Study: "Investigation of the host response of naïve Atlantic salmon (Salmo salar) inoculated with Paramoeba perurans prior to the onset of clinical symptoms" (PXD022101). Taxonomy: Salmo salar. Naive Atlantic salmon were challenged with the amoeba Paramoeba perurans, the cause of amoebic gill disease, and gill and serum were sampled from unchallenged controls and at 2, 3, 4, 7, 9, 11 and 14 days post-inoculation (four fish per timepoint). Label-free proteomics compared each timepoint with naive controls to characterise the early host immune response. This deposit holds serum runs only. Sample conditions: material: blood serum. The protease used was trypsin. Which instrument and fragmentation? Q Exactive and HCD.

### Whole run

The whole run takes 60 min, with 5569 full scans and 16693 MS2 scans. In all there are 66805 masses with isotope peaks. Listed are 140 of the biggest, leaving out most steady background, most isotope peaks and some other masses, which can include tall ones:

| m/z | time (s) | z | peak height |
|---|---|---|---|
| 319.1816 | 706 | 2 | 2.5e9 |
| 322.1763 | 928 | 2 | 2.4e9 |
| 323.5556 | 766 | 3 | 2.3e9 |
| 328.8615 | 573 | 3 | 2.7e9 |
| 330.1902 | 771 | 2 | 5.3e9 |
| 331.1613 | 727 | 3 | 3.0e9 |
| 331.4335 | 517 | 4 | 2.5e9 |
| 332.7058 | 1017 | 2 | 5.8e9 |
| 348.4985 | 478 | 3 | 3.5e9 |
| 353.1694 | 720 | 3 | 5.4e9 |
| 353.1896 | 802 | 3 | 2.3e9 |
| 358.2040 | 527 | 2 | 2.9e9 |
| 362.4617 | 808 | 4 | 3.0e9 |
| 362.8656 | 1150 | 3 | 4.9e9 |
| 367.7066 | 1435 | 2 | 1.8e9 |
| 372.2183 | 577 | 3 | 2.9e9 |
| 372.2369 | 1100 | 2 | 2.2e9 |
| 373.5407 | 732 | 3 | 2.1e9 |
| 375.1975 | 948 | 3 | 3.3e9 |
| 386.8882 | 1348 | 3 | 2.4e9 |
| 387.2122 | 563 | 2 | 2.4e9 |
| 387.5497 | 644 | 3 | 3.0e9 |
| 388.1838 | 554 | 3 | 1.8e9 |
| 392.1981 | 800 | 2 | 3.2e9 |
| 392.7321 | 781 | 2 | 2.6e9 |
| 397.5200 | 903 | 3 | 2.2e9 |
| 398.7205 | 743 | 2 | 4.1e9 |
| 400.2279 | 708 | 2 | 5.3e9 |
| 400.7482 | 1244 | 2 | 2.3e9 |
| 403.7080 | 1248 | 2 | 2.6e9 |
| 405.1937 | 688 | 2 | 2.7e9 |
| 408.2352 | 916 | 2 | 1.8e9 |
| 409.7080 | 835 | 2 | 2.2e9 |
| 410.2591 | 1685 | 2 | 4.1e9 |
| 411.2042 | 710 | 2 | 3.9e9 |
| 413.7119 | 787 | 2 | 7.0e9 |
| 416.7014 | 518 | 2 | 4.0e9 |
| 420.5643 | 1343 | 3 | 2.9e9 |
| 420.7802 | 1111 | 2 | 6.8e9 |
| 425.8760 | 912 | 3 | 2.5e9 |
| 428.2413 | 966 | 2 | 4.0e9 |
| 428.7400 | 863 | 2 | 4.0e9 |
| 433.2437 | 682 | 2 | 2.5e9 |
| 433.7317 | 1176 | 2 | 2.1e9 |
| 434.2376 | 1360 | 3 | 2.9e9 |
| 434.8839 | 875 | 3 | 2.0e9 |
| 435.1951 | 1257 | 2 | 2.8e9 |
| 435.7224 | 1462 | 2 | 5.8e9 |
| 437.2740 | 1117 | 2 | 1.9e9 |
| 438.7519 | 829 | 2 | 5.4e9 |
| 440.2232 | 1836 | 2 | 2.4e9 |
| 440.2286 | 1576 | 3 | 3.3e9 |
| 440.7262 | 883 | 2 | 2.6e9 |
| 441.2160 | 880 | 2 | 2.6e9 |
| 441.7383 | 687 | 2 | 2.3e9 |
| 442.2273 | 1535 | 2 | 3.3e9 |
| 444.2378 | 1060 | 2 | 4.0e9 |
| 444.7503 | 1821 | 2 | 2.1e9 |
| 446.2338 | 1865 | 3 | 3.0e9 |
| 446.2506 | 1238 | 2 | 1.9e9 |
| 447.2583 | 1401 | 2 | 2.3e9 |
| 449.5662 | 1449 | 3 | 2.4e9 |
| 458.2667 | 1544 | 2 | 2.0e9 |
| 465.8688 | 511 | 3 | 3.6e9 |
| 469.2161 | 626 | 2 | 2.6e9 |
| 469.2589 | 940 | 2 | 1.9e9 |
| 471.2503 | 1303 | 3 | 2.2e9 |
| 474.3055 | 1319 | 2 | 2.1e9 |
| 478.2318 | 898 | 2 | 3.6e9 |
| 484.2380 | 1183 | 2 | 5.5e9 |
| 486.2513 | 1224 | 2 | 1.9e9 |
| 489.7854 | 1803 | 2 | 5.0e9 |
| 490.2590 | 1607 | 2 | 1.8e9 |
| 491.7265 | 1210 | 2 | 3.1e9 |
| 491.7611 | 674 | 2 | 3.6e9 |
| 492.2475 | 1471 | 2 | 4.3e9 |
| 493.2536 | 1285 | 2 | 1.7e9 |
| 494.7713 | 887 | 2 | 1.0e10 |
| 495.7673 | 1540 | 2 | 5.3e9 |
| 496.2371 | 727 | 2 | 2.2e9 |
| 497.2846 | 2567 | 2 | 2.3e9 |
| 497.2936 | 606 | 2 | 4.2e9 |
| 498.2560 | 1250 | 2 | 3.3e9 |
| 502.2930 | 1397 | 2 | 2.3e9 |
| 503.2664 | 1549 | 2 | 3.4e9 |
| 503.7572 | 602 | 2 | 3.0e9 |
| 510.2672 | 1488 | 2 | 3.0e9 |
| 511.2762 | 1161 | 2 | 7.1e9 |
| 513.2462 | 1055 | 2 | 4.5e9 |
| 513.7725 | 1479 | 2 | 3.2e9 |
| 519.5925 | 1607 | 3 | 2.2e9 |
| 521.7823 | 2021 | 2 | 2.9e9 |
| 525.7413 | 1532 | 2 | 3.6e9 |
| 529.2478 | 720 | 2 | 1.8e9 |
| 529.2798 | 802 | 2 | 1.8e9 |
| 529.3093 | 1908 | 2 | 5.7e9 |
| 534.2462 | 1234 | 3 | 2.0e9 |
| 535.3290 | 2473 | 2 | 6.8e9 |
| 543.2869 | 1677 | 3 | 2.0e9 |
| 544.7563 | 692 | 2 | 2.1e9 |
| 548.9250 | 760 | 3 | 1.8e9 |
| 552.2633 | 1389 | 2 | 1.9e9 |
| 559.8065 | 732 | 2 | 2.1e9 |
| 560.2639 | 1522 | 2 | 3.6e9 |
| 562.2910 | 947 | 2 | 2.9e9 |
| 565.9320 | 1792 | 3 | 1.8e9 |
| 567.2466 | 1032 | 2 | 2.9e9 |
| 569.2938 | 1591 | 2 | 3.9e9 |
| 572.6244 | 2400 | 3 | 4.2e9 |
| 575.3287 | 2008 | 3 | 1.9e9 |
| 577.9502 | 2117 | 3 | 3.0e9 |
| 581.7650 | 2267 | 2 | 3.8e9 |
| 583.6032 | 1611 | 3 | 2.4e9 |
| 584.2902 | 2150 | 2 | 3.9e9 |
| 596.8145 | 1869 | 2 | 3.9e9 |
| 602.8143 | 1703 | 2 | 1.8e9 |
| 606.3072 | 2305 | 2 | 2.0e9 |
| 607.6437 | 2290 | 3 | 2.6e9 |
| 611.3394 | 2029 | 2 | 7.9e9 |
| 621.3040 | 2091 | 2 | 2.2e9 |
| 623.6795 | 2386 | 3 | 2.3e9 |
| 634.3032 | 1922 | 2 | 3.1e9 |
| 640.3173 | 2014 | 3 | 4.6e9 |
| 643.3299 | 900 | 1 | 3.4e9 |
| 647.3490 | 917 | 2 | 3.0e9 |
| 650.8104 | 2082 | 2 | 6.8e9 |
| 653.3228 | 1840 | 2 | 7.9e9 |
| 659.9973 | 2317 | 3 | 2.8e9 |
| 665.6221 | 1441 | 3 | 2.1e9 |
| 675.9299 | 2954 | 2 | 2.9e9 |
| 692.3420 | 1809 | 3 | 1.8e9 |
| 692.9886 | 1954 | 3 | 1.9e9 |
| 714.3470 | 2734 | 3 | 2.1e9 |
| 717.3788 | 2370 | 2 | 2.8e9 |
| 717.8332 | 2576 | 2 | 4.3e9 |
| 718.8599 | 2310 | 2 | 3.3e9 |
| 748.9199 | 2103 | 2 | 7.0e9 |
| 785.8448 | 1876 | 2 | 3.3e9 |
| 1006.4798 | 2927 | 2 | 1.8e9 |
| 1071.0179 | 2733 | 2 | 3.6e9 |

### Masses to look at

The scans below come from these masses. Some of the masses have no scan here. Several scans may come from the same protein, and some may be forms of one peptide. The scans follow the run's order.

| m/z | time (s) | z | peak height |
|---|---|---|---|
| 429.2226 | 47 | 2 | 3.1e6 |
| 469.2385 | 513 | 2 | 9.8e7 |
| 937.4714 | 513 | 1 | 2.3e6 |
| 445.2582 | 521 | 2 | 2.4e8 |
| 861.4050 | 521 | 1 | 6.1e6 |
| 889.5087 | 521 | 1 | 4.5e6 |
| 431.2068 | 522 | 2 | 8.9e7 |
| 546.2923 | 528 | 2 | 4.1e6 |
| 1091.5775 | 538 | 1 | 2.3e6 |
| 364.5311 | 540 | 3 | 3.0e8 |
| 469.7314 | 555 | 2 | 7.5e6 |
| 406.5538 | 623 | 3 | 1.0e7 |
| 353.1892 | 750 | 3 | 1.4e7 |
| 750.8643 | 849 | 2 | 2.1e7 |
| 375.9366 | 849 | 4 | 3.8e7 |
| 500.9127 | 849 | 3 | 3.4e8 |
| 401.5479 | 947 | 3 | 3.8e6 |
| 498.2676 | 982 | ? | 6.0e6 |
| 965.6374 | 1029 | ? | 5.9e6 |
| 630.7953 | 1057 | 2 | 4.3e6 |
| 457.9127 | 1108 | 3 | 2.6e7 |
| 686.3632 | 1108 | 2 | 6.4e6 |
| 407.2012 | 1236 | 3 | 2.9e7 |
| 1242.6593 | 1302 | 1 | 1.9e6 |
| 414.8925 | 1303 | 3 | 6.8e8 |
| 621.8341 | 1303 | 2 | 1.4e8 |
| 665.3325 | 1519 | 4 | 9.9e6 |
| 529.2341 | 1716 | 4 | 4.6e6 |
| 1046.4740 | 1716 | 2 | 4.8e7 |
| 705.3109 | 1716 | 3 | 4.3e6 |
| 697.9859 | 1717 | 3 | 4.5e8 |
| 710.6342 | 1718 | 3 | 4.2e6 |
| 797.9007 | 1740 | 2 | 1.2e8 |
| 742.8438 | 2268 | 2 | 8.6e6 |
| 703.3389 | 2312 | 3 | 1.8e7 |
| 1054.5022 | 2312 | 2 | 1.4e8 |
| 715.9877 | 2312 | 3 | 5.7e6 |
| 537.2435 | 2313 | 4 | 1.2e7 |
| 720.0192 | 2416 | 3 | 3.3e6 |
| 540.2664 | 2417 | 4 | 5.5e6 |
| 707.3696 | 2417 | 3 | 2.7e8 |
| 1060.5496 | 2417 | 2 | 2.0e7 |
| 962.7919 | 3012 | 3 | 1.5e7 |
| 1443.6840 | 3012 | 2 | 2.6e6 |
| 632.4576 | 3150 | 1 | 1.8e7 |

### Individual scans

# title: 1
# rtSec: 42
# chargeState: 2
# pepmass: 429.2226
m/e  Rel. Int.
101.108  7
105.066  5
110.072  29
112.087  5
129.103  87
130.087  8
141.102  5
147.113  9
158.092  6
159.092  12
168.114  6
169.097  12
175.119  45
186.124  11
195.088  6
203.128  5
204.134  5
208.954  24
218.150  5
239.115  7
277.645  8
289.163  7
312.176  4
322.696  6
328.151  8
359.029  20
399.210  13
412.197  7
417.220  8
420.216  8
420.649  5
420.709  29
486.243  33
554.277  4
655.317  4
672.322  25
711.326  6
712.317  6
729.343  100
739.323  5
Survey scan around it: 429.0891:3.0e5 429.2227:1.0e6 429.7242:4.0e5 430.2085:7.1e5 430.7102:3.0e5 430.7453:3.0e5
Match: KGWSSHR
Confidence: 99%
Alternatives: none
Protein: Alpha-2-macroglobulin isoform X2 (LOC106612536, A0ABM3FAW6)
Interpreted peaks: 101.108 [a1], 110.072 [Imm-H], 112.087 [Imm-R-NH3], 158.092 [y1-NH3], 159.092 [Imm-W], 168.114 [b2-H2O], 169.097 [b2-NH3], 175.119 [y1], 186.124 [b2], 312.176 [y2], 328.151 [y5-NH3^2], 399.210 [y3], 420.216 [p-H2O^2], 420.709 [p-NH3^2], 486.243 [y4], 672.322 [y5], 711.326 [y6-H2O], 712.317 [y6-NH3], 729.343 [y6]

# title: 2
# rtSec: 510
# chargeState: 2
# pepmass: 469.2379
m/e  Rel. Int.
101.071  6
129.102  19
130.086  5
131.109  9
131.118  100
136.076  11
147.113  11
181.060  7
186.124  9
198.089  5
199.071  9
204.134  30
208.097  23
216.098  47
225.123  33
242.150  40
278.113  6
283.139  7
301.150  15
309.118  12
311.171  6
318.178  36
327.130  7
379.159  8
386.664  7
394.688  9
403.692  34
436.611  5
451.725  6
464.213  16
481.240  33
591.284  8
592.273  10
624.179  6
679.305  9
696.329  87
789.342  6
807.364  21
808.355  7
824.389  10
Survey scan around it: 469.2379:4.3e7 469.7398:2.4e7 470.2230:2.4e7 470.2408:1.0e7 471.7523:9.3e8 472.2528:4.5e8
Match: LQSQYNGK
Confidence: 90%
Alternatives: none
Protein: Alpha-2-macroglobulin isoform X2 (LOC106612536, A0ABM3FAW6)
Interpreted peaks: 101.071 [Imm-Q], 129.102 [y1-H2O], 130.086 [y1-NH3], 136.076 [Imm-Y], 147.113 [y1], 186.124 [y2-H2O], 198.089 [int QS-H2O], 204.134 [y2], 216.098 [int QS], 225.123 [b2-NH3], 242.150 [b2], 278.113 [int YN], 301.150 [y3-NH3], 311.171 [b3-H2O], 318.178 [y3], 379.159 [int SQY], 403.692 [y7-H2O^2], 464.213 [y4-NH3], 481.240 [y4], 592.273 [y5-NH3], 679.305 [y6-NH3], 696.329 [y6], 807.364 [y7-NH3], 824.389 [y7]

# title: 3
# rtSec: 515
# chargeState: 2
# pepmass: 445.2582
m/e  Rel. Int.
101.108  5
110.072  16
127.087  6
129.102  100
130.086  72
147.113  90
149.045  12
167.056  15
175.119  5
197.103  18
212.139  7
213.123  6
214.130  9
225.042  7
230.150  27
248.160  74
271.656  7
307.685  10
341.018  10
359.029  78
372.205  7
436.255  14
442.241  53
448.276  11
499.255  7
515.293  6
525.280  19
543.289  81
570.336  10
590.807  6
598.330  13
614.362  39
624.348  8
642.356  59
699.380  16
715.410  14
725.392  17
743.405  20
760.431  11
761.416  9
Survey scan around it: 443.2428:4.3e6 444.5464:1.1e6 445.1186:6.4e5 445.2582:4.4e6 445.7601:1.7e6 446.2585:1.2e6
Match: GRIDTVTK
Confidence: 99%
Alternatives: none
Protein: Alpha-2-macroglobulin isoform X2 (LOC106612536, A0ABM3FAW6)
Interpreted peaks: 101.108 [Imm-K], 129.102 [y1-H2O], 130.086 [y1-NH3], 147.113 [y1], 197.103 [b2-NH3], 214.130 [b2], 230.150 [y2-H2O], 248.160 [y2], 372.205 [b7^2], 436.255 [p-H2O^2], 442.241 [b4], 448.276 [y4], 515.293 [a5], 525.280 [b5-H2O], 543.289 [b5], 614.362 [a6], 624.348 [b6-H2O], 642.356 [b6], 715.410 [a7], 725.392 [b7-H2O], 743.405 [b7]

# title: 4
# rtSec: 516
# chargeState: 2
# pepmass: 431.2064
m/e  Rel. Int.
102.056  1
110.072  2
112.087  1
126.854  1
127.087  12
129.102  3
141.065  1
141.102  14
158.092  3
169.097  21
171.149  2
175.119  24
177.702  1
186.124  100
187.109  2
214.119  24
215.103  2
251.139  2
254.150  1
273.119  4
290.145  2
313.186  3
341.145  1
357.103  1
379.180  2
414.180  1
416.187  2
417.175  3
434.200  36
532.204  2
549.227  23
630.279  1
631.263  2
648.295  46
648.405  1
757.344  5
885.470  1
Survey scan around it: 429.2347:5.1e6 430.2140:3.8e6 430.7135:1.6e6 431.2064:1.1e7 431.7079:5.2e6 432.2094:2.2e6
Match: NVVDGSDR
Confidence: 99%
Alternatives: none
Protein: Alpha-2-macroglobulin isoform X2 (LOC106612536, A0ABM3FAW6)
Interpreted peaks: 112.087 [Imm-R-NH3], 158.092 [y1-NH3], 175.119 [y1], 186.124 [a2], 187.109 [int VD-CO], 214.119 [b2], 215.103 [int VD], 273.119 [y2-NH3], 290.145 [y2], 313.186 [b3], 416.187 [y4-H2O], 417.175 [y4-NH3], 434.200 [y4], 532.204 [y5-NH3], 549.227 [y5], 630.279 [y6-H2O], 631.263 [y6-NH3], 648.295 [y6]

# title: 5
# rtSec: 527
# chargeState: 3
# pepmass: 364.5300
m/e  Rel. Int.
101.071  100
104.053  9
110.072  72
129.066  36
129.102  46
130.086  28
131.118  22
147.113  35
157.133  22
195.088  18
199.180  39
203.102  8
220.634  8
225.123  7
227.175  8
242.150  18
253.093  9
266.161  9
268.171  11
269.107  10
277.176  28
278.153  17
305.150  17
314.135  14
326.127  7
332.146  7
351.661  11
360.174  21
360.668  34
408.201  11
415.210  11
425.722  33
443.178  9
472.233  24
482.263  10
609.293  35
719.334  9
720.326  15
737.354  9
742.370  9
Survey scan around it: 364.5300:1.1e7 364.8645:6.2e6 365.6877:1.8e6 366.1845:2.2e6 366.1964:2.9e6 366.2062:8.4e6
Match: GAILQHGHMK
Confidence: 99%
Alternatives: none
Protein: Alpha-2-macroglobulin isoform X2 (LOC106612536, A0ABM3FAW6)
Interpreted peaks: 101.071 [a2], 104.053 [Imm-M], 110.072 [Imm-H], 129.066 [b2], 129.102 [y1-H2O], 130.086 [y1-NH3], 147.113 [y1], 195.088 [int HG], 199.180 [int IL-CO], 227.175 [int IL], 242.150 [b3], 269.107 [int HM], 278.153 [y2], 305.150 [y5^2], 326.127 [int GHM], 332.146 [int HGH], 360.668 [y6-NH3^2], 415.210 [y3], 425.722 [y7^2], 472.233 [y4], 482.263 [y8^2], 609.293 [y5], 720.326 [y6-NH3], 737.354 [y6]

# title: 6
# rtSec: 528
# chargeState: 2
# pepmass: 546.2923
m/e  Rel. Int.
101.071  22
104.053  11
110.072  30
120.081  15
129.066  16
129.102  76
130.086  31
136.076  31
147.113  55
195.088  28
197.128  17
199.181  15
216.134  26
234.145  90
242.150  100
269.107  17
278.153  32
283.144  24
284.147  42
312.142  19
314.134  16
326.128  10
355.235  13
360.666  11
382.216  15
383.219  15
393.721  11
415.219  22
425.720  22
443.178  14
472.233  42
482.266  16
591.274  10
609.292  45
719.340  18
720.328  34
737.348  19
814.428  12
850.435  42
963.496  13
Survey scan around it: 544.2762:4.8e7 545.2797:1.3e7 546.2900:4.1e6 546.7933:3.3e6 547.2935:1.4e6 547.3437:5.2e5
The same neutral mass as scan 5, at another charge and at about the same time. Shared peaks include that scan's b3, y1, y2, y4, y5, y6, y7^2 and y8^2.
Match: GAILQHGHMK
Confidence: 99%
Alternatives: none
Protein: Alpha-2-macroglobulin isoform X2 (LOC106612536, A0ABM3FAW6)
Interpreted peaks: 101.071 [a2], 104.053 [Imm-M], 110.072 [Imm-H], 129.066 [b2], 129.102 [y1-H2O], 130.086 [y1-NH3], 147.113 [y1], 195.088 [int HG], 242.150 [b3], 269.107 [int HM], 278.153 [y2], 326.128 [int GHM], 355.235 [b4], 360.666 [y6-NH3^2], 425.720 [y7^2], 472.233 [y4], 482.266 [y8^2], 609.292 [y5], 720.328 [y6-NH3], 737.348 [y6], 814.428 [b8], 850.435 [y7]

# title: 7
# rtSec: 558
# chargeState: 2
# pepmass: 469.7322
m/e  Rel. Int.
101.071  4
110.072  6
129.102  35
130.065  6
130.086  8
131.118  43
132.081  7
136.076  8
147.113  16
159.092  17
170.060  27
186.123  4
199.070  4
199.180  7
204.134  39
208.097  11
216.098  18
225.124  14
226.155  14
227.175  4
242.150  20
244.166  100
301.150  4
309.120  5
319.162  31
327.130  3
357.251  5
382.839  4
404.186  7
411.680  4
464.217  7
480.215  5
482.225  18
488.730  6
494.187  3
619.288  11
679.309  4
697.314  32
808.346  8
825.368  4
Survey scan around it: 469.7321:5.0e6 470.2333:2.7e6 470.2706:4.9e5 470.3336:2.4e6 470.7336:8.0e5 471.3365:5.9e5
Relative to scan 2, the neutral mass is about 0.99 Da heavier. The peaks in common include scan 2's b2, y1 and y2. Moved by the same mass: that scan's y3 to 319.162, y4 to 482.225, y6 to 697.314, y7 to 825.368.
Match: LQSQYN[+0.9840]GK
Confidence: 99%
Alternatives: none
Protein: Alpha-2-macroglobulin isoform X2 (LOC106612536, A0ABM3FAW6)
Interpreted peaks: 101.071 [Imm-Q], 129.102 [y1-H2O], 130.086 [y1-NH3], 136.076 [Imm-Y], 147.113 [y1], 186.123 [y2-H2O], 204.134 [y2], 225.124 [b2-NH3], 242.150 [b2], 301.150 [y3-H2O], 319.162 [y3], 404.186 [y7-H2O^2], 464.217 [y4-H2O], 482.225 [y4], 494.187 [int SQYN[+0.9840]], 679.309 [y6-H2O], 697.314 [y6], 808.346 [y7-NH3], 825.368 [y7]

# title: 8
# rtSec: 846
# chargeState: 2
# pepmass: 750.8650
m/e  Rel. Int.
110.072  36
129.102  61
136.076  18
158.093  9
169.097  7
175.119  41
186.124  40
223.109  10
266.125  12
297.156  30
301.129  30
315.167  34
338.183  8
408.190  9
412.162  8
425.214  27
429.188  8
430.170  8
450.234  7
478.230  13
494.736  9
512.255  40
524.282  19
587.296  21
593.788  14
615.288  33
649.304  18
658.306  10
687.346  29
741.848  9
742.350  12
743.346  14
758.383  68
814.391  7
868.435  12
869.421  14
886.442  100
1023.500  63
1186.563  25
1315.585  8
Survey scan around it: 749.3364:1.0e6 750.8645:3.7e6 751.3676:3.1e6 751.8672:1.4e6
Match: GKEYHQAYVSYR
Confidence: 99%
Alternatives: none
Protein: Alpha-2-macroglobulin isoform X2 (LOC106612536, A0ABM3FAW6)
Interpreted peaks: 110.072 [Imm-H], 136.076 [Imm-Y], 158.093 [y1-NH3], 169.097 [b2-NH3], 175.119 [y1], 186.124 [b2], 266.125 [int HQ], 297.156 [b3-H2O], 301.129 [int YH], 315.167 [b3], 338.183 [y2], 408.190 [y3-NH3], 412.162 [int EYH-H2O], 425.214 [y3], 429.188 [int YHQ], 430.170 [int EYH], 450.234 [a4], 478.230 [b4], 512.255 [y8^2], 524.282 [y4], 587.296 [a5], 593.788 [y9^2], 615.288 [b5], 649.304 [y10-H2O^2], 658.306 [y10^2], 687.346 [y5], 742.350 [p-NH3^2], 743.346 [b6], 758.383 [y6], 814.391 [b7], 868.435 [y7-H2O], 869.421 [y7-NH3], 886.442 [y7], 1023.500 [y8], 1186.563 [y9]

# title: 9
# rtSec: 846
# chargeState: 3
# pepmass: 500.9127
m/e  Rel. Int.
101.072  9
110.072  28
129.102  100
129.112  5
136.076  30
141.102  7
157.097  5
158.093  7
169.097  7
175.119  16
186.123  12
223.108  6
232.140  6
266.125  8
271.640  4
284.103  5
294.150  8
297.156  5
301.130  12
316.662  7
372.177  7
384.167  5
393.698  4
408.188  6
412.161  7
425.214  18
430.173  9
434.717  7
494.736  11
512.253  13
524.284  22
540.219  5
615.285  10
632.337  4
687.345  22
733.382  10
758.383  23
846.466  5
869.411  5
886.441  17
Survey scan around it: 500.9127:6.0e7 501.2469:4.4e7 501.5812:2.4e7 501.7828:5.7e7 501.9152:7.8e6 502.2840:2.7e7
Same neutral mass as scan 8, at another charge and at about the same time. Shared peaks include that scan's b5, y1, y3, y4, y5, y6, y7 and y8^2.
Match: GKEYHQAYVSYR
Confidence: 99%
Alternatives: none
Protein: Alpha-2-macroglobulin isoform X2 (LOC106612536, A0ABM3FAW6)
Interpreted peaks: 101.072 [Imm-Q], 110.072 [Imm-H], 129.112 [Imm-R], 136.076 [Imm-Y], 158.093 [y1-NH3], 169.097 [b2-NH3], 175.119 [y1], 186.123 [b2], 266.125 [int HQ], 297.156 [b3-H2O], 301.130 [int YH], 372.177 [b6^2], 408.188 [y3-NH3], 412.161 [int EYH-H2O], 425.214 [y3], 430.173 [int EYH], 434.717 [y7-H2O^2], 512.253 [y8^2], 524.284 [y4], 615.285 [b5], 687.345 [y5], 758.383 [y6], 869.411 [y7-NH3], 886.441 [y7]

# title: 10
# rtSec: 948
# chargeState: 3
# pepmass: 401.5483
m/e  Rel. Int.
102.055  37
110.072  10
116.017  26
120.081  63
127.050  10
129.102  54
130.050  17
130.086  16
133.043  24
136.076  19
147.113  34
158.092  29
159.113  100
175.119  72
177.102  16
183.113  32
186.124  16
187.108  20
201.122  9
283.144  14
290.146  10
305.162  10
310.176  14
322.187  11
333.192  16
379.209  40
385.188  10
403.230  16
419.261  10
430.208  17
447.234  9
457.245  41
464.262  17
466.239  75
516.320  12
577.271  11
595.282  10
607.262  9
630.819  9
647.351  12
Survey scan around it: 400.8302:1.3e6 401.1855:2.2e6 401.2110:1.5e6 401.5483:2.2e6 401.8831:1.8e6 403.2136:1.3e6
Match: NAGQK[+57.0215]MLIDR
Confidence: 50%
Alternatives: [+57.0215]-NAGQKMLIDR (confidence 20%)
Protein: Alpha-2-macroglobulin isoform X2 (LOC106612536, A0ABM3FAW6), if the peptide is right
Interpreted peaks for the leading candidate: 158.092 [a2], 175.119 [y1], 290.146 [y2], 403.230 [y3], 457.245 [b8^2], 516.320 [y4], 647.351 [y5]

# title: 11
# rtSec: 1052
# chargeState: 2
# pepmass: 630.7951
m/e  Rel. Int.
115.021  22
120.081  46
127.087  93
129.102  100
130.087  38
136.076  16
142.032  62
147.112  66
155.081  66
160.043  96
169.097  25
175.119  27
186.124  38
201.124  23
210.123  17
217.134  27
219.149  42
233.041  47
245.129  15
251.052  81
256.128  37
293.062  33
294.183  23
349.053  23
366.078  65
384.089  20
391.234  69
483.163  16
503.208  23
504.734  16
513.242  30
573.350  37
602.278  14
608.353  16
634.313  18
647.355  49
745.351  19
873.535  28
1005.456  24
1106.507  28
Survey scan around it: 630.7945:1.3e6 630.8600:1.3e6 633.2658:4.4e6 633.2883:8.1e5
Match: GPTDQQNEPFK
Confidence: 99%
Alternatives: none
Protein: Alpha-2-macroglobulin isoform X2 (LOC106612536, A0ABM3FAW6)
Interpreted peaks: 120.081 [Imm-F], 127.087 [a2], 129.102 [y1-H2O], 130.087 [y1-NH3], 147.112 [y1], 155.081 [b2], 256.128 [b3], 294.183 [y2], 391.234 [y3], 602.278 [y10^2], 634.313 [y5], 745.351 [y6-NH3], 1005.456 [y8], 1106.507 [y9]

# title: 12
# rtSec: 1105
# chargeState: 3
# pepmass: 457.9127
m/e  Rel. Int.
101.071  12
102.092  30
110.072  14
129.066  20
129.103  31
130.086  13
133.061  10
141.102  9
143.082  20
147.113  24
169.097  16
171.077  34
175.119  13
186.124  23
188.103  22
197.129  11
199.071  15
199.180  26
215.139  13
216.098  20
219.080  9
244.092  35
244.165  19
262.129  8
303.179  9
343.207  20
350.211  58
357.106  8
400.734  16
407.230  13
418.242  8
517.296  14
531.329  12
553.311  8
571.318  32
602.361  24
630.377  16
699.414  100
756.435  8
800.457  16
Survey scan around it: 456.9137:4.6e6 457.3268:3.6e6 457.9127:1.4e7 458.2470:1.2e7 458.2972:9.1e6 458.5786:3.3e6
Match: NTDQLTPAIRDK
Confidence: 99%
Alternatives: none
Protein: Alpha-2-macroglobulin isoform X2 (LOC106612536, A0ABM3FAW6)
Interpreted peaks: 101.071 [Imm-Q], 129.103 [y1-H2O], 130.086 [y1-NH3], 141.102 [int PA-CO], 147.113 [y1], 169.097 [int PA], 188.103 [a2], 197.129 [int LT-H2O], 199.071 [b2-NH3], 215.139 [int LT], 216.098 [b2], 244.092 [int DQ], 350.211 [y6^2], 400.734 [y7^2], 418.242 [y3], 531.329 [y4], 553.311 [int PAIRD], 602.361 [y5], 699.414 [y6], 800.457 [y7]

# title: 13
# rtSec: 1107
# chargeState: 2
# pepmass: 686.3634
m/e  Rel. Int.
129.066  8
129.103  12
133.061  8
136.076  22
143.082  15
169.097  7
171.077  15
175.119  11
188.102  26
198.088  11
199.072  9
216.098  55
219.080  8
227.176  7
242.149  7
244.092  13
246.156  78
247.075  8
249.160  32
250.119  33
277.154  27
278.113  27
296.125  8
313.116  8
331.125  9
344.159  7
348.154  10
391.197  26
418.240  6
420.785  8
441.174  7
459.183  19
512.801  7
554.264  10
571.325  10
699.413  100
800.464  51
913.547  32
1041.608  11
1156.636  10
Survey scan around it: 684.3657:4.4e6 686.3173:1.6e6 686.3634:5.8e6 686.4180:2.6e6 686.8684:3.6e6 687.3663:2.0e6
Same neutral mass as scan 12, in a different charge state and at about the same time. The peaks in common include scan 12's b2, y3, y6 and y7.
Match: NTDQLTPAIRDK
Confidence: 99%
Alternatives: none
Protein: Alpha-2-macroglobulin isoform X2 (LOC106612536, A0ABM3FAW6)
Interpreted peaks: 129.103 [y1-H2O], 169.097 [int PA], 188.102 [a2], 198.088 [b2-H2O], 199.072 [b2-NH3], 216.098 [b2], 242.149 [int QL], 244.092 [int DQ], 313.116 [b3-H2O], 331.125 [b3], 418.240 [y3], 441.174 [b4-H2O], 459.183 [b4], 699.413 [y6], 800.464 [y7], 913.547 [y8], 1041.608 [y9], 1156.636 [y10]

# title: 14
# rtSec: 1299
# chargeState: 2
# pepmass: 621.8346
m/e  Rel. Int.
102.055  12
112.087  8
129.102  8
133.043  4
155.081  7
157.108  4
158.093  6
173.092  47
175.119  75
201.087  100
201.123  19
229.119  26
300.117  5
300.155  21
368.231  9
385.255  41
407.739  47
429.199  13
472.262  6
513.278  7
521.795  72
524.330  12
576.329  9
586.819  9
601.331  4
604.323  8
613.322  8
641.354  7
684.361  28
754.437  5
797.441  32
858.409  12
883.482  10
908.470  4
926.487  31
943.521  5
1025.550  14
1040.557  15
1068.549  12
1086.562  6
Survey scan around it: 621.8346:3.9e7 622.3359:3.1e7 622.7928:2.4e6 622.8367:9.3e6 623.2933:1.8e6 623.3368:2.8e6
Match: AEVELC[+57.0215]RPLR
Confidence: 99%
Alternatives: none
Protein: Alpha-2-macroglobulin isoform X2 (LOC106612536, A0ABM3FAW6)
Interpreted peaks: 102.055 [Imm-E], 112.087 [Imm-R-NH3], 133.043 [Imm-C(cam)], 157.108 [y1-H2O], 158.093 [y1-NH3], 173.092 [a2], 175.119 [y1], 201.087 [b2], 201.123 [int EV-CO], 229.119 [int EV], 300.155 [b3], 368.231 [y3-NH3], 385.255 [y3], 407.739 [y6^2], 429.199 [b4], 472.262 [y7^2], 513.278 [y8-NH3^2], 521.795 [y8^2], 524.330 [y4-NH3], 613.322 [p-NH3^2], 684.361 [y5-NH3], 797.441 [y6-NH3], 858.409 [b7], 926.487 [y7-NH3], 943.521 [y7], 1025.550 [y8-NH3], 1040.557 [a9], 1068.549 [b9]

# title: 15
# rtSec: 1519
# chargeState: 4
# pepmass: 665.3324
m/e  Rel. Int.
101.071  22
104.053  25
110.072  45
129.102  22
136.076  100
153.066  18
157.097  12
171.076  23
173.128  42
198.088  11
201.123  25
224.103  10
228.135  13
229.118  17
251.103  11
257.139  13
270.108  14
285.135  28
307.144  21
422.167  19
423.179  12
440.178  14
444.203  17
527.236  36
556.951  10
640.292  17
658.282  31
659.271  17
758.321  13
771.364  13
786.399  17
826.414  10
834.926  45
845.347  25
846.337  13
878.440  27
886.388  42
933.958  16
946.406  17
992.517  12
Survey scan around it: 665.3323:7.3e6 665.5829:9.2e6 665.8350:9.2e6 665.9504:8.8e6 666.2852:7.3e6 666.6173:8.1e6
Match: EGTSTVTVQSPSGGQHLFEVNKNNK
Confidence: 60%
Alternatives: none
Protein: Alpha-2-macroglobulin isoform X2 (LOC106612536, A0ABM3FAW6), if the peptide is right
Interpreted peaks: 101.071 [Imm-Q], 110.072 [Imm-H], 129.102 [y1-H2O], 270.108 [b3-H2O], 556.951 [y15^3], 786.399 [y14^2], 826.414 [y15-NH3^2], 834.926 [y15^2], 878.440 [y16^2], 933.958 [y17-NH3^2], 992.517 [y8]

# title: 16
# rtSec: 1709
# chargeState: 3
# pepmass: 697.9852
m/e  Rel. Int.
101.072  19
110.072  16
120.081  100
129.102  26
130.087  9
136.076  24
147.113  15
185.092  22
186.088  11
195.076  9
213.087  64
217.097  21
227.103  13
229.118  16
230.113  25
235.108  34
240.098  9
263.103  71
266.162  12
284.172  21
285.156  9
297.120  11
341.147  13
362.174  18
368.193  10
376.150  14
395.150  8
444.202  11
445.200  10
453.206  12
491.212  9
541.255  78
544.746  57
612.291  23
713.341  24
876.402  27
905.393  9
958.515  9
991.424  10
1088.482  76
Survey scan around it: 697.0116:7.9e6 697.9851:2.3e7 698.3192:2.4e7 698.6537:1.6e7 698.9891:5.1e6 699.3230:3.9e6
Match: FDVETQQGVPDYTAPC[+57.0215]HK
Confidence: 99%
Alternatives: none
Protein: Alpha-2-macroglobulin isoform X2 (LOC106612536, A0ABM3FAW6)
Interpreted peaks: 101.072 [Imm-Q], 110.072 [Imm-H], 120.081 [Imm-F], 129.102 [y1-H2O], 130.087 [y1-NH3], 136.076 [Imm-Y], 147.113 [y1], 185.092 [int PD-CO], 186.088 [int QG], 213.087 [int PD], 229.118 [int VE], 230.113 [int TQ], 235.108 [a2], 263.103 [b2], 266.162 [y2-H2O], 284.172 [y2], 285.156 [int QGV], 362.174 [b3], 376.150 [int PDY], 395.150 [int PC[+57.0215]H], 444.202 [y3], 491.212 [b4], 541.255 [y4], 544.746 [y9^2], 612.291 [y5], 713.341 [y6], 876.402 [y7], 905.393 [b8], 991.424 [y8], 1088.482 [y9]

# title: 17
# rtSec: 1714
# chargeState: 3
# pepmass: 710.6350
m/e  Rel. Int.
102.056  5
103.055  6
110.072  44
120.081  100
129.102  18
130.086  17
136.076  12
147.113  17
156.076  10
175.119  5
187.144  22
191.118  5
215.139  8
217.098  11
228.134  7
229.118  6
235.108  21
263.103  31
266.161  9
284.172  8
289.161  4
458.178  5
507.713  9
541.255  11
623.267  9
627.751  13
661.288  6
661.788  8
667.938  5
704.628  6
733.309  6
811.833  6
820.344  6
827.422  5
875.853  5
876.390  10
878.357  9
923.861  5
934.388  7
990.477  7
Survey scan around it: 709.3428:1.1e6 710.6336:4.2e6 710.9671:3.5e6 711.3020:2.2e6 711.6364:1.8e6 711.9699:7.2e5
Match: FDVETQQGVPDYTAPC[+57.0215]HK + a calcium ion in place of two protons (+37.947 Da) (site open)
Confidence: 40%
Alternatives: none
Protein: Alpha-2-macroglobulin isoform X2 (LOC106612536, A0ABM3FAW6), if the peptide is right
Interpreted peaks: 102.056 [Imm-E], 110.072 [Imm-H], 120.081 [Imm-F], 129.102 [y1-H2O], 130.086 [y1-NH3], 136.076 [Imm-Y], 147.113 [y1], 229.118 [int VE], 235.108 [a2], 263.103 [b2], 266.161 [y2-H2O], 284.172 [y2], 541.255 [y4], 623.267 [y16^3], 704.628 [p-H2O^3], 811.833 [y14-NH3^2], 820.344 [y14^2], 875.853 [y15-H2O^2], 876.390 [y7], 934.388 [y16^2]

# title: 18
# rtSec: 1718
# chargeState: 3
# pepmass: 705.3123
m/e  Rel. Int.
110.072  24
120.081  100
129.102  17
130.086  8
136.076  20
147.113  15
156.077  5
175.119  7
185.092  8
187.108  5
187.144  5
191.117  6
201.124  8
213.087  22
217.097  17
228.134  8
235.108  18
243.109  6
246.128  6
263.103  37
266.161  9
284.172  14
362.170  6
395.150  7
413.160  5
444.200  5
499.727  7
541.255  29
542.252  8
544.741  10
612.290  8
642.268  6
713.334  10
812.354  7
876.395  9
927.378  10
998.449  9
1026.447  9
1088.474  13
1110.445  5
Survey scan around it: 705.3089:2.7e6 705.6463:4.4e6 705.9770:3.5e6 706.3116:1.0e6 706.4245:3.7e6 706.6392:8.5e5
Against scan 16, this peptide measures about 21.98 Da heavier. Shared peaks include that scan's y2, y3, y4, y5, y6, y7, y9 and y9^2. Moved by the same mass: that scan's b8 to 927.378.
Match: FDVETQQGVPDYTAPC[+57.0215]HK and a sodium ion in place of a proton (+21.982 Da), position not fixed by the fragments
Confidence: 90%
Alternatives: none
Protein: Alpha-2-macroglobulin isoform X2 (LOC106612536, A0ABM3FAW6)
Interpreted peaks: 110.072 [Imm-H], 120.081 [Imm-F], 129.102 [y1-H2O], 130.086 [y1-NH3], 136.076 [Imm-Y], 147.113 [y1], 185.092 [int PD-CO], 213.087 [int PD], 235.108 [a2], 263.103 [b2], 266.161 [y2-H2O], 284.172 [y2], 362.170 [b3], 395.150 [int PC[+57.0215]H], 444.200 [y3], 541.255 [y4], 544.741 [y9^2], 612.290 [y5], 713.334 [y6], 876.395 [y7], 927.378 [b8], 998.449 [a9], 1026.447 [b9], 1088.474 [y9]

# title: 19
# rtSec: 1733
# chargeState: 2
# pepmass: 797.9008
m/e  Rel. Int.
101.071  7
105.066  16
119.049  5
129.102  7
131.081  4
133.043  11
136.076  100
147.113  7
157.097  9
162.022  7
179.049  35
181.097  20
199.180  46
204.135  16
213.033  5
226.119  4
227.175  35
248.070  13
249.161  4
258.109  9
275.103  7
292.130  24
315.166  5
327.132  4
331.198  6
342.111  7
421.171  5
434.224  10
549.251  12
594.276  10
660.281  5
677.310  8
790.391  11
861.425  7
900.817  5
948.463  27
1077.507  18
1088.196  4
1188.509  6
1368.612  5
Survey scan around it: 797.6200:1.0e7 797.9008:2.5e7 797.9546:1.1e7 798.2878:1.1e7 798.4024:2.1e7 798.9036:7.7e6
Match: LLYQESALQDTEGK
Confidence: 99%
Alternatives: none
Protein: Alpha-2-macroglobulin isoform X2 (LOC106612536, A0ABM3FAW6)
Interpreted peaks: 101.071 [Imm-Q], 129.102 [y1-H2O], 136.076 [Imm-Y], 147.113 [y1], 199.180 [a2], 204.135 [y2], 227.175 [b2], 258.109 [int QE], 292.130 [int YQ], 315.166 [y3-H2O], 421.171 [int YQE], 434.224 [y4], 549.251 [y5], 594.276 [y11-H2O^2], 660.281 [y6-NH3], 677.310 [y6], 790.391 [y7], 861.425 [y8], 948.463 [y9], 1077.507 [y10]

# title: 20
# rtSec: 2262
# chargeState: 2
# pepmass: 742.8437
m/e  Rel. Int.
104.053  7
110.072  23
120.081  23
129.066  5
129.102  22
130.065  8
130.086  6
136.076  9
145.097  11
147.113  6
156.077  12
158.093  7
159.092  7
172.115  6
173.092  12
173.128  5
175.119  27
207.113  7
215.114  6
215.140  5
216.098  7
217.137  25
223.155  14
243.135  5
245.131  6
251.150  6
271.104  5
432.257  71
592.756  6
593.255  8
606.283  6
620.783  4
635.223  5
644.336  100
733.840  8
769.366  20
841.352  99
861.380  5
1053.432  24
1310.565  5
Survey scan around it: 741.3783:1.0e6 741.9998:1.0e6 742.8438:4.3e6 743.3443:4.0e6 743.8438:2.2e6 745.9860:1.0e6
Match: unidentified

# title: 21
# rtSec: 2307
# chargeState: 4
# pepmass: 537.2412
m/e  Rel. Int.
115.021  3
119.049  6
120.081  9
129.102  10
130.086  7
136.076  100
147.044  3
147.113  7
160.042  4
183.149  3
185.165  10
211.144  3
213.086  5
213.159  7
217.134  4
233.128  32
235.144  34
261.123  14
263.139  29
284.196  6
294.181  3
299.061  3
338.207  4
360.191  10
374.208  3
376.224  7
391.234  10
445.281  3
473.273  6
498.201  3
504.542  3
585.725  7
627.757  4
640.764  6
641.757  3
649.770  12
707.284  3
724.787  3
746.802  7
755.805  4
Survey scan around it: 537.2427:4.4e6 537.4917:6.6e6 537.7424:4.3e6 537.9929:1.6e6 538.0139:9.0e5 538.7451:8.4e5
Relative to scan 11, this peptide measures about 885.36 Da heavier. Recurring here: that scan's y1, y2 and y3.
Match: YVIPYPDGPTDQQNEPFK with a calcium ion in place of two protons (+37.947 Da) (unlocalised)
Confidence: 90%
Alternatives: none
Protein: Alpha-2-macroglobulin isoform X2 (LOC106612536, A0ABM3FAW6)
Interpreted peaks: 120.081 [Imm-F], 129.102 [y1-H2O], 130.086 [y1-NH3], 136.076 [Imm-Y], 147.113 [y1], 183.149 [int IP-CO], 185.165 [int VI-CO], 211.144 [int IP], 213.086 [int PD], 213.159 [int VI], 233.128 [int PY-CO], 235.144 [a2], 261.123 [int PY], 263.139 [b2], 294.181 [y2], 374.208 [y3-NH3], 376.224 [b3], 391.234 [y3], 445.281 [a4], 473.273 [b4], 640.764 [y11-H2O^2], 649.770 [y11^2], 707.284 [y12^2], 746.802 [y13-H2O^2], 755.805 [y13^2]

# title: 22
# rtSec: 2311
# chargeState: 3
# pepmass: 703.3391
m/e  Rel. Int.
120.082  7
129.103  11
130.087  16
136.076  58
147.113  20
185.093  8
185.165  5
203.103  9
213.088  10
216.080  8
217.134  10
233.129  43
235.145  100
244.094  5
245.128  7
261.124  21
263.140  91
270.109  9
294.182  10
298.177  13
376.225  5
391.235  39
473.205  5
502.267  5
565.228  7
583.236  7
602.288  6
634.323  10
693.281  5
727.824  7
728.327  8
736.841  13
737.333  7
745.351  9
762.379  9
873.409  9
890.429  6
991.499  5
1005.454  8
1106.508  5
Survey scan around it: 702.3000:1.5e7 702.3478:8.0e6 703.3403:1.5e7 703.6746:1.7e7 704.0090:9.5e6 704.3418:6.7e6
Compared with scan 21, this peptide measures about 37.94 Da lighter. Shared peaks include scan 21's b2, b3, y1, y2 and y3. Moved by the same mass, divided by the ion's charge: scan 21's y13^2 to 736.841.
Match: YVIPYPDGPTDQQNEPFK
Confidence: 99%
Alternatives: none
Protein: Alpha-2-macroglobulin isoform X2 (LOC106612536, A0ABM3FAW6)
Interpreted peaks: 120.082 [Imm-F], 129.103 [y1-H2O], 130.087 [y1-NH3], 136.076 [Imm-Y], 147.113 [y1], 185.093 [int PD-CO], 213.088 [int PD], 233.129 [int PY-CO], 235.145 [a2], 244.094 [int DQ], 245.128 [b2-H2O], 261.124 [int PY], 263.140 [b2], 270.109 [int PDG], 294.182 [y2], 376.225 [b3], 391.235 [y3], 473.205 [int PYPD], 502.267 [y4-H2O], 583.236 [int PDGPTD], 602.288 [y10^2], 634.323 [y5], 727.824 [y13-H2O^2], 728.327 [y13-NH3^2], 736.841 [y13^2], 745.351 [y6-NH3], 762.379 [y6], 873.409 [y7-NH3], 890.429 [y7], 1005.454 [y8], 1106.508 [y9]

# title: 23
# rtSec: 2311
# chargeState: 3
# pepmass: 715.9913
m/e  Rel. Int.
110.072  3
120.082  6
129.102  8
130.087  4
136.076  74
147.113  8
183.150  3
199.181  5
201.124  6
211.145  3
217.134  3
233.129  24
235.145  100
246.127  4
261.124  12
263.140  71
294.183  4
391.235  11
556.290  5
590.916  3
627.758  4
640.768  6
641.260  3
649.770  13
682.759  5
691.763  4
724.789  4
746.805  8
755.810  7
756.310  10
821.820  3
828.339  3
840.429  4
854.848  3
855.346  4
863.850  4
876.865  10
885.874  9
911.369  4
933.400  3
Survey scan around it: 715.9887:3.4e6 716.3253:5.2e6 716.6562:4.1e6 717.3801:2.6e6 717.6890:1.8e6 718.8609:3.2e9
Match: YVIPYPDGPTDQQNEPFK with a potassium ion in place of a proton (+37.956 Da) (unlocalised)
Confidence: 40%
Alternatives: none
Protein: Alpha-2-macroglobulin isoform X2 (LOC106612536, A0ABM3FAW6), if the peptide is right
Interpreted peaks: 120.082 [Imm-F], 129.102 [y1-H2O], 130.087 [y1-NH3], 136.076 [Imm-Y], 147.113 [y1], 183.150 [int IP-CO], 211.145 [int IP], 233.129 [int PY-CO], 235.145 [a2], 261.124 [int PY], 263.140 [b2], 294.183 [y2], 391.235 [y3], 590.916 [y15^3], 640.768 [y11-H2O^2], 641.260 [y11-NH3^2], 649.770 [y11^2], 746.805 [y13-H2O^2], 755.810 [y13^2], 756.310 [y13^2 M+1], 828.339 [y14-H2O^2], 876.865 [y15-H2O^2], 885.874 [y15^2], 911.369 [y7-NH3]

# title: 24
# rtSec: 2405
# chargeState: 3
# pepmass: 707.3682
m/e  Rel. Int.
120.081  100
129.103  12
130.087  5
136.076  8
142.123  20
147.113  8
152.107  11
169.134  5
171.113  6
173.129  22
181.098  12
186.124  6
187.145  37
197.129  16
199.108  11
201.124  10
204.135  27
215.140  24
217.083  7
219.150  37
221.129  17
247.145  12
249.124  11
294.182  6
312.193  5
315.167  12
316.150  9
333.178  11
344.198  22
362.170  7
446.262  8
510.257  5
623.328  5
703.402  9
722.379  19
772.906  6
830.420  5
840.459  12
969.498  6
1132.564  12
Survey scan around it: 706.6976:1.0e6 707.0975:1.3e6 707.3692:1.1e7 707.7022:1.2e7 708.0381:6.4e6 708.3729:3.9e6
Match: LTFVDTPTIYEHGSIIEGK
Confidence: 99%
Alternatives: none
Protein: Alpha-2-macroglobulin isoform X2 (LOC106612536, A0ABM3FAW6)
Interpreted peaks: 120.081 [Imm-F], 129.103 [y1-H2O], 130.087 [y1-NH3], 136.076 [Imm-Y], 147.113 [y1], 171.113 [int TP-CO], 173.129 [int SI-CO], 181.098 [int TP-H2O], 186.124 [y2-H2O], 187.145 [a2], 197.129 [b2-H2O], 199.108 [int TP], 201.124 [int SI], 204.135 [y2], 215.140 [b2], 217.083 [int DT], 219.150 [int FV-CO], 221.129 [int TF-CO], 247.145 [int FV], 249.124 [int TF], 294.182 [int PTI-H2O], 312.193 [int PTI], 315.167 [y3-H2O], 316.150 [y3-NH3], 333.178 [y3], 344.198 [b3-H2O], 362.170 [int FVD], 446.262 [y4], 623.328 [y11^2], 703.402 [y7], 722.379 [y13^2], 772.906 [y14^2], 830.420 [y15^2], 840.459 [y8], 969.498 [y9], 1132.564 [y10]

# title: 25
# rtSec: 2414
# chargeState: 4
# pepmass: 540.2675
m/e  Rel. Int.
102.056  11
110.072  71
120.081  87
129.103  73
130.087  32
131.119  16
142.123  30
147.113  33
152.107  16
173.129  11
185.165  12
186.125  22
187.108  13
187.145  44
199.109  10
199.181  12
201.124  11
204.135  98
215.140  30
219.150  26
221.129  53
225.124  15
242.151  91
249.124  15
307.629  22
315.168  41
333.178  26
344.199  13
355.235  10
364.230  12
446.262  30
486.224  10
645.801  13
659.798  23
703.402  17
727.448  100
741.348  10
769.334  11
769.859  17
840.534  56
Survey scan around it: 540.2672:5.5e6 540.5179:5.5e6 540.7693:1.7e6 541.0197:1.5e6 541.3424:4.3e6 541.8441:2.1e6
Match: LTFVDTPTIYEHGSIIEGK with a potassium ion in place of a proton (+37.956 Da) (unlocalised)
Confidence: 40%
Alternatives: none
Protein: Alpha-2-macroglobulin isoform X2 (LOC106612536, A0ABM3FAW6), if the peptide is right
Interpreted peaks: 102.056 [Imm-E], 110.072 [Imm-H], 120.081 [Imm-F], 129.103 [y1-H2O], 130.087 [y1-NH3], 147.113 [y1], 173.129 [int SI-CO], 186.125 [y2-H2O], 187.108 [y2-NH3], 187.145 [a2], 199.109 [int TP], 201.124 [int SI], 204.135 [y2], 215.140 [b2], 221.129 [int TF-CO], 249.124 [int TF], 315.168 [y3-H2O], 333.178 [y3], 344.199 [b3-H2O], 446.262 [y4], 703.402 [y7]

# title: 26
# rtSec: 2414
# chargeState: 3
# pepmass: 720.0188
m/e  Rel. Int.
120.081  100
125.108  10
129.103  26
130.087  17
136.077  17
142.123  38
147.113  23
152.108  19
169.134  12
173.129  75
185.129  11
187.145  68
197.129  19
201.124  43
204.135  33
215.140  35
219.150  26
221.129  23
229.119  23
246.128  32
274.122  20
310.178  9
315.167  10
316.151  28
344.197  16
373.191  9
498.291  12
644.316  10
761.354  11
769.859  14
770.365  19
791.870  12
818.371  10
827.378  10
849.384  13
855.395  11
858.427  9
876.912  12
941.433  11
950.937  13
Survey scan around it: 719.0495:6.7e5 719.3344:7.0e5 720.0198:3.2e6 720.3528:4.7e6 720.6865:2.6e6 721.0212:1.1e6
Match: LTFVDTPTIYEHGSIIEGK + a calcium ion in place of two protons (+37.947 Da) (site open)
Confidence: 40%
Alternatives: none
Protein: Alpha-2-macroglobulin isoform X2 (LOC106612536, A0ABM3FAW6), if the peptide is right
Interpreted peaks: 120.081 [Imm-F], 129.103 [y1-H2O], 130.087 [y1-NH3], 136.077 [Imm-Y], 147.113 [y1], 173.129 [int SI-CO], 187.145 [a2], 197.129 [b2-H2O], 201.124 [int SI], 204.135 [y2], 215.140 [b2], 315.167 [y3-H2O], 316.151 [y3-NH3], 344.197 [b3-H2O], 791.870 [y14^2], 849.384 [y15^2]

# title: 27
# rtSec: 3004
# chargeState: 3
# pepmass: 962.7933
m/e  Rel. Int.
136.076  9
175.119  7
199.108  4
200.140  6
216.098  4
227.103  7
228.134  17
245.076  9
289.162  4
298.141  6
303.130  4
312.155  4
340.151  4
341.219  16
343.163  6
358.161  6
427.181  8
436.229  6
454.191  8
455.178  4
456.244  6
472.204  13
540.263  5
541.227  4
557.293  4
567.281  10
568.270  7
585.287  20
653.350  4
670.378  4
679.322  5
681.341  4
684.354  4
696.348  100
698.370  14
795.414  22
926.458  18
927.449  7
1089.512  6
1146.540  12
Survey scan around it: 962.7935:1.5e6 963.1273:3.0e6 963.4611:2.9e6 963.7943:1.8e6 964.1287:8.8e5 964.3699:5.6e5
Match: EDINLIVSNTPEAENTGYMVPYFNR
Confidence: 99%
Alternatives: none
Protein: Alpha-2-macroglobulin isoform X2 (LOC106612536, A0ABM3FAW6)
Interpreted peaks: 136.076 [Imm-Y], 175.119 [y1], 199.108 [int TP], 200.140 [int IN-CO], 216.098 [int NT], 227.103 [int PE], 228.134 [int IN], 245.076 [b2], 289.162 [y2], 298.141 [int PEA], 303.130 [int SNT], 340.151 [b3-H2O], 341.219 [int INL], 343.163 [int DIN], 358.161 [b3], 427.181 [int PEAE], 436.229 [y3], 454.191 [b4-H2O], 455.178 [b4-NH3], 456.244 [int DINL], 472.204 [b4], 541.227 [int PEAEN], 557.293 [a5], 567.281 [b5-H2O], 585.287 [b5], 670.378 [a6], 679.322 [y5-NH3], 681.341 [b6-NH3], 696.348 [y5], 698.370 [b6], 795.414 [y6], 926.458 [y7], 1089.512 [y8], 1146.540 [y9]

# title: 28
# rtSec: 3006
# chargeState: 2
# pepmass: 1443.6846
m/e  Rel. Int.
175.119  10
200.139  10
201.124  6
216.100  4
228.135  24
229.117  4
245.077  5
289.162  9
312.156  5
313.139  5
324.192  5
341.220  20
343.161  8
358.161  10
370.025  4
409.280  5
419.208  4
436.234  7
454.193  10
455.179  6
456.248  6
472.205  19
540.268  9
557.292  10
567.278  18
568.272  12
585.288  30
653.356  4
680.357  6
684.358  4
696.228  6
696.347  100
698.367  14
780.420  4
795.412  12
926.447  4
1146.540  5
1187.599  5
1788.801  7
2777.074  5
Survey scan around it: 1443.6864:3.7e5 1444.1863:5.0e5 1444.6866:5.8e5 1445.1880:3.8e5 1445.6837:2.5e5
Same neutral mass as scan 27, at another charge and at about the same time. The peaks in common include that scan's b6, y1, y2, y3, y5, y6, y7 and y9.
Match: EDINLIVSNTPEAENTGYMVPYFNR
Confidence: 99%
Alternatives: none
Protein: Alpha-2-macroglobulin isoform X2 (LOC106612536, A0ABM3FAW6)
Interpreted peaks: 175.119 [y1], 200.139 [int IN-CO], 201.124 [int DI-CO], 216.100 [int NT], 228.135 [int IN], 229.117 [int DI], 245.077 [b2], 289.162 [y2], 341.220 [int INL], 343.161 [int DIN], 358.161 [b3], 419.208 [y3-NH3], 436.234 [y3], 454.193 [b4-H2O], 455.179 [b4-NH3], 456.248 [int DINL], 472.205 [b4], 557.292 [a5], 567.278 [b5-H2O], 585.288 [b5], 680.357 [b6-H2O], 696.347 [y5], 698.367 [b6], 780.420 [b7-NH3], 795.412 [y6], 926.447 [y7], 1146.540 [y9]

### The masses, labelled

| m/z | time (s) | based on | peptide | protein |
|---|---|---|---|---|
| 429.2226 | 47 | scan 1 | KGWSSHR | Alpha-2-macroglobulin isoform X2 (A0ABM3FAW6) |
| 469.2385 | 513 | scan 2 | LQSQYNGK | Alpha-2-macroglobulin isoform X2 (A0ABM3FAW6) |
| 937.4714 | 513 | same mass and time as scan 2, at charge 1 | LQSQYNGK | Alpha-2-macroglobulin isoform X2 (A0ABM3FAW6) |
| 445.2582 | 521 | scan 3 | GRIDTVTK | Alpha-2-macroglobulin isoform X2 (A0ABM3FAW6) |
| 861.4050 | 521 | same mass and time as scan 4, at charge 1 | NVVDGSDR | Alpha-2-macroglobulin isoform X2 (A0ABM3FAW6) |
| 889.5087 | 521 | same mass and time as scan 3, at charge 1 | GRIDTVTK | Alpha-2-macroglobulin isoform X2 (A0ABM3FAW6) |
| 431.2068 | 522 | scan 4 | NVVDGSDR | Alpha-2-macroglobulin isoform X2 (A0ABM3FAW6) |
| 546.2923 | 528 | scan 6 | GAILQHGHMK | Alpha-2-macroglobulin isoform X2 (A0ABM3FAW6) |
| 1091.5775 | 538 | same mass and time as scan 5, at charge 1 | GAILQHGHMK | Alpha-2-macroglobulin isoform X2 (A0ABM3FAW6) |
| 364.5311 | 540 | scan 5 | GAILQHGHMK | Alpha-2-macroglobulin isoform X2 (A0ABM3FAW6) |
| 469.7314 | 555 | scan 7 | LQSQYN[+0.9840]GK | Alpha-2-macroglobulin isoform X2 (A0ABM3FAW6) |
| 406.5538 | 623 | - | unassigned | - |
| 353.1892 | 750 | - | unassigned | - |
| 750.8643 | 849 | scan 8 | GKEYHQAYVSYR | Alpha-2-macroglobulin isoform X2 (A0ABM3FAW6) |
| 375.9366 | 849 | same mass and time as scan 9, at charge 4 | GKEYHQAYVSYR | Alpha-2-macroglobulin isoform X2 (A0ABM3FAW6) |
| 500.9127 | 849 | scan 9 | GKEYHQAYVSYR | Alpha-2-macroglobulin isoform X2 (A0ABM3FAW6) |
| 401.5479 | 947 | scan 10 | NAGQK[+57.0215]MLIDR (uncertain) | Alpha-2-macroglobulin isoform X2 (A0ABM3FAW6), if the peptide is right |
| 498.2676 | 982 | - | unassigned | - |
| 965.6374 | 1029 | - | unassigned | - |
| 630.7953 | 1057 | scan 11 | GPTDQQNEPFK | Alpha-2-macroglobulin isoform X2 (A0ABM3FAW6) |
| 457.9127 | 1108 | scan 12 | NTDQLTPAIRDK | Alpha-2-macroglobulin isoform X2 (A0ABM3FAW6) |
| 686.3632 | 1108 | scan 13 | NTDQLTPAIRDK | Alpha-2-macroglobulin isoform X2 (A0ABM3FAW6) |
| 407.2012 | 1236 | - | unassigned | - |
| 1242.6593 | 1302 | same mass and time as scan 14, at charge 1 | AEVELC[+57.0215]RPLR | Alpha-2-macroglobulin isoform X2 (A0ABM3FAW6) |
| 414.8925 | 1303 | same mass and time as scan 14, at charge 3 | AEVELC[+57.0215]RPLR | Alpha-2-macroglobulin isoform X2 (A0ABM3FAW6) |
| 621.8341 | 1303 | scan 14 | AEVELC[+57.0215]RPLR | Alpha-2-macroglobulin isoform X2 (A0ABM3FAW6) |
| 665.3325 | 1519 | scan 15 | EGTSTVTVQSPSGGQHLFEVNKNNK (uncertain) | Alpha-2-macroglobulin isoform X2 (A0ABM3FAW6), if the peptide is right |
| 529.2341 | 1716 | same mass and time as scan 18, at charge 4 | FDVETQQGVPDYTAPC[+57.0215]HK with a sodium ion in place of a proton (+21.982 Da); the site is not settled | Alpha-2-macroglobulin isoform X2 (A0ABM3FAW6) |
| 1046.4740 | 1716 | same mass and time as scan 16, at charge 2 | FDVETQQGVPDYTAPC[+57.0215]HK | Alpha-2-macroglobulin isoform X2 (A0ABM3FAW6) |
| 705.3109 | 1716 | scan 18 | FDVETQQGVPDYTAPC[+57.0215]HK with a sodium ion in place of a proton (+21.982 Da); the site is not settled | Alpha-2-macroglobulin isoform X2 (A0ABM3FAW6) |
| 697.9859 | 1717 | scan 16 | FDVETQQGVPDYTAPC[+57.0215]HK | Alpha-2-macroglobulin isoform X2 (A0ABM3FAW6) |
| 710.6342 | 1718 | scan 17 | FDVETQQGVPDYTAPC[+57.0215]HK plus a calcium ion in place of two protons (+37.947 Da), site not determined (only a guess) | Alpha-2-macroglobulin isoform X2 (A0ABM3FAW6), if the peptide is right |
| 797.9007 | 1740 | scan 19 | LLYQESALQDTEGK | Alpha-2-macroglobulin isoform X2 (A0ABM3FAW6) |
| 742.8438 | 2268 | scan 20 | unassigned | - |
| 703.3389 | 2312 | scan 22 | YVIPYPDGPTDQQNEPFK | Alpha-2-macroglobulin isoform X2 (A0ABM3FAW6) |
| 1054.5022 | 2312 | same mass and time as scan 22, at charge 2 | YVIPYPDGPTDQQNEPFK | Alpha-2-macroglobulin isoform X2 (A0ABM3FAW6) |
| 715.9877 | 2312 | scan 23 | YVIPYPDGPTDQQNEPFK with a potassium ion in place of a proton (+37.956 Da) (unlocalised) (only a guess) | Alpha-2-macroglobulin isoform X2 (A0ABM3FAW6), if the peptide is right |
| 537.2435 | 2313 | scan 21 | YVIPYPDGPTDQQNEPFK plus a calcium ion in place of two protons (+37.947 Da), site not determined | Alpha-2-macroglobulin isoform X2 (A0ABM3FAW6) |
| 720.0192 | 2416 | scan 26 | LTFVDTPTIYEHGSIIEGK, carrying a calcium ion in place of two protons (+37.947 Da) at an undetermined site (only a guess) | Alpha-2-macroglobulin isoform X2 (A0ABM3FAW6), if the peptide is right |
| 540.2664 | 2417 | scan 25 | LTFVDTPTIYEHGSIIEGK with a potassium ion in place of a proton (+37.956 Da); the site is not settled (only a guess) | Alpha-2-macroglobulin isoform X2 (A0ABM3FAW6), if the peptide is right |
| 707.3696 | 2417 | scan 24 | LTFVDTPTIYEHGSIIEGK | Alpha-2-macroglobulin isoform X2 (A0ABM3FAW6) |
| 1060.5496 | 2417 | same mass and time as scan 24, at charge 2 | LTFVDTPTIYEHGSIIEGK | Alpha-2-macroglobulin isoform X2 (A0ABM3FAW6) |
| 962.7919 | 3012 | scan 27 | EDINLIVSNTPEAENTGYMVPYFNR | Alpha-2-macroglobulin isoform X2 (A0ABM3FAW6) |
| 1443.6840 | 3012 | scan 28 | EDINLIVSNTPEAENTGYMVPYFNR | Alpha-2-macroglobulin isoform X2 (A0ABM3FAW6) |
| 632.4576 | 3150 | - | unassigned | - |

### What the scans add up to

- Scans 1, 2, 3, 4, 5, 6, 7, 8, 9, 11, 12, 13, 14, 16, 18, 19, 21, 22, 24, 27 and 28: 14 peptides of Alpha-2-macroglobulin isoform X2 (LOC106612536, A0ABM3FAW6). These scans cover residues 261-270, 279-296, 359-377, 399-405, 429-453, 517-526, 664-681, 706-717, 911-918, 955-962, 1009-1020, 1293-1306 and 1359-1366 of its 1463 residues. Scans 10, 15, 17, 23, 25 and 26 may belong here too.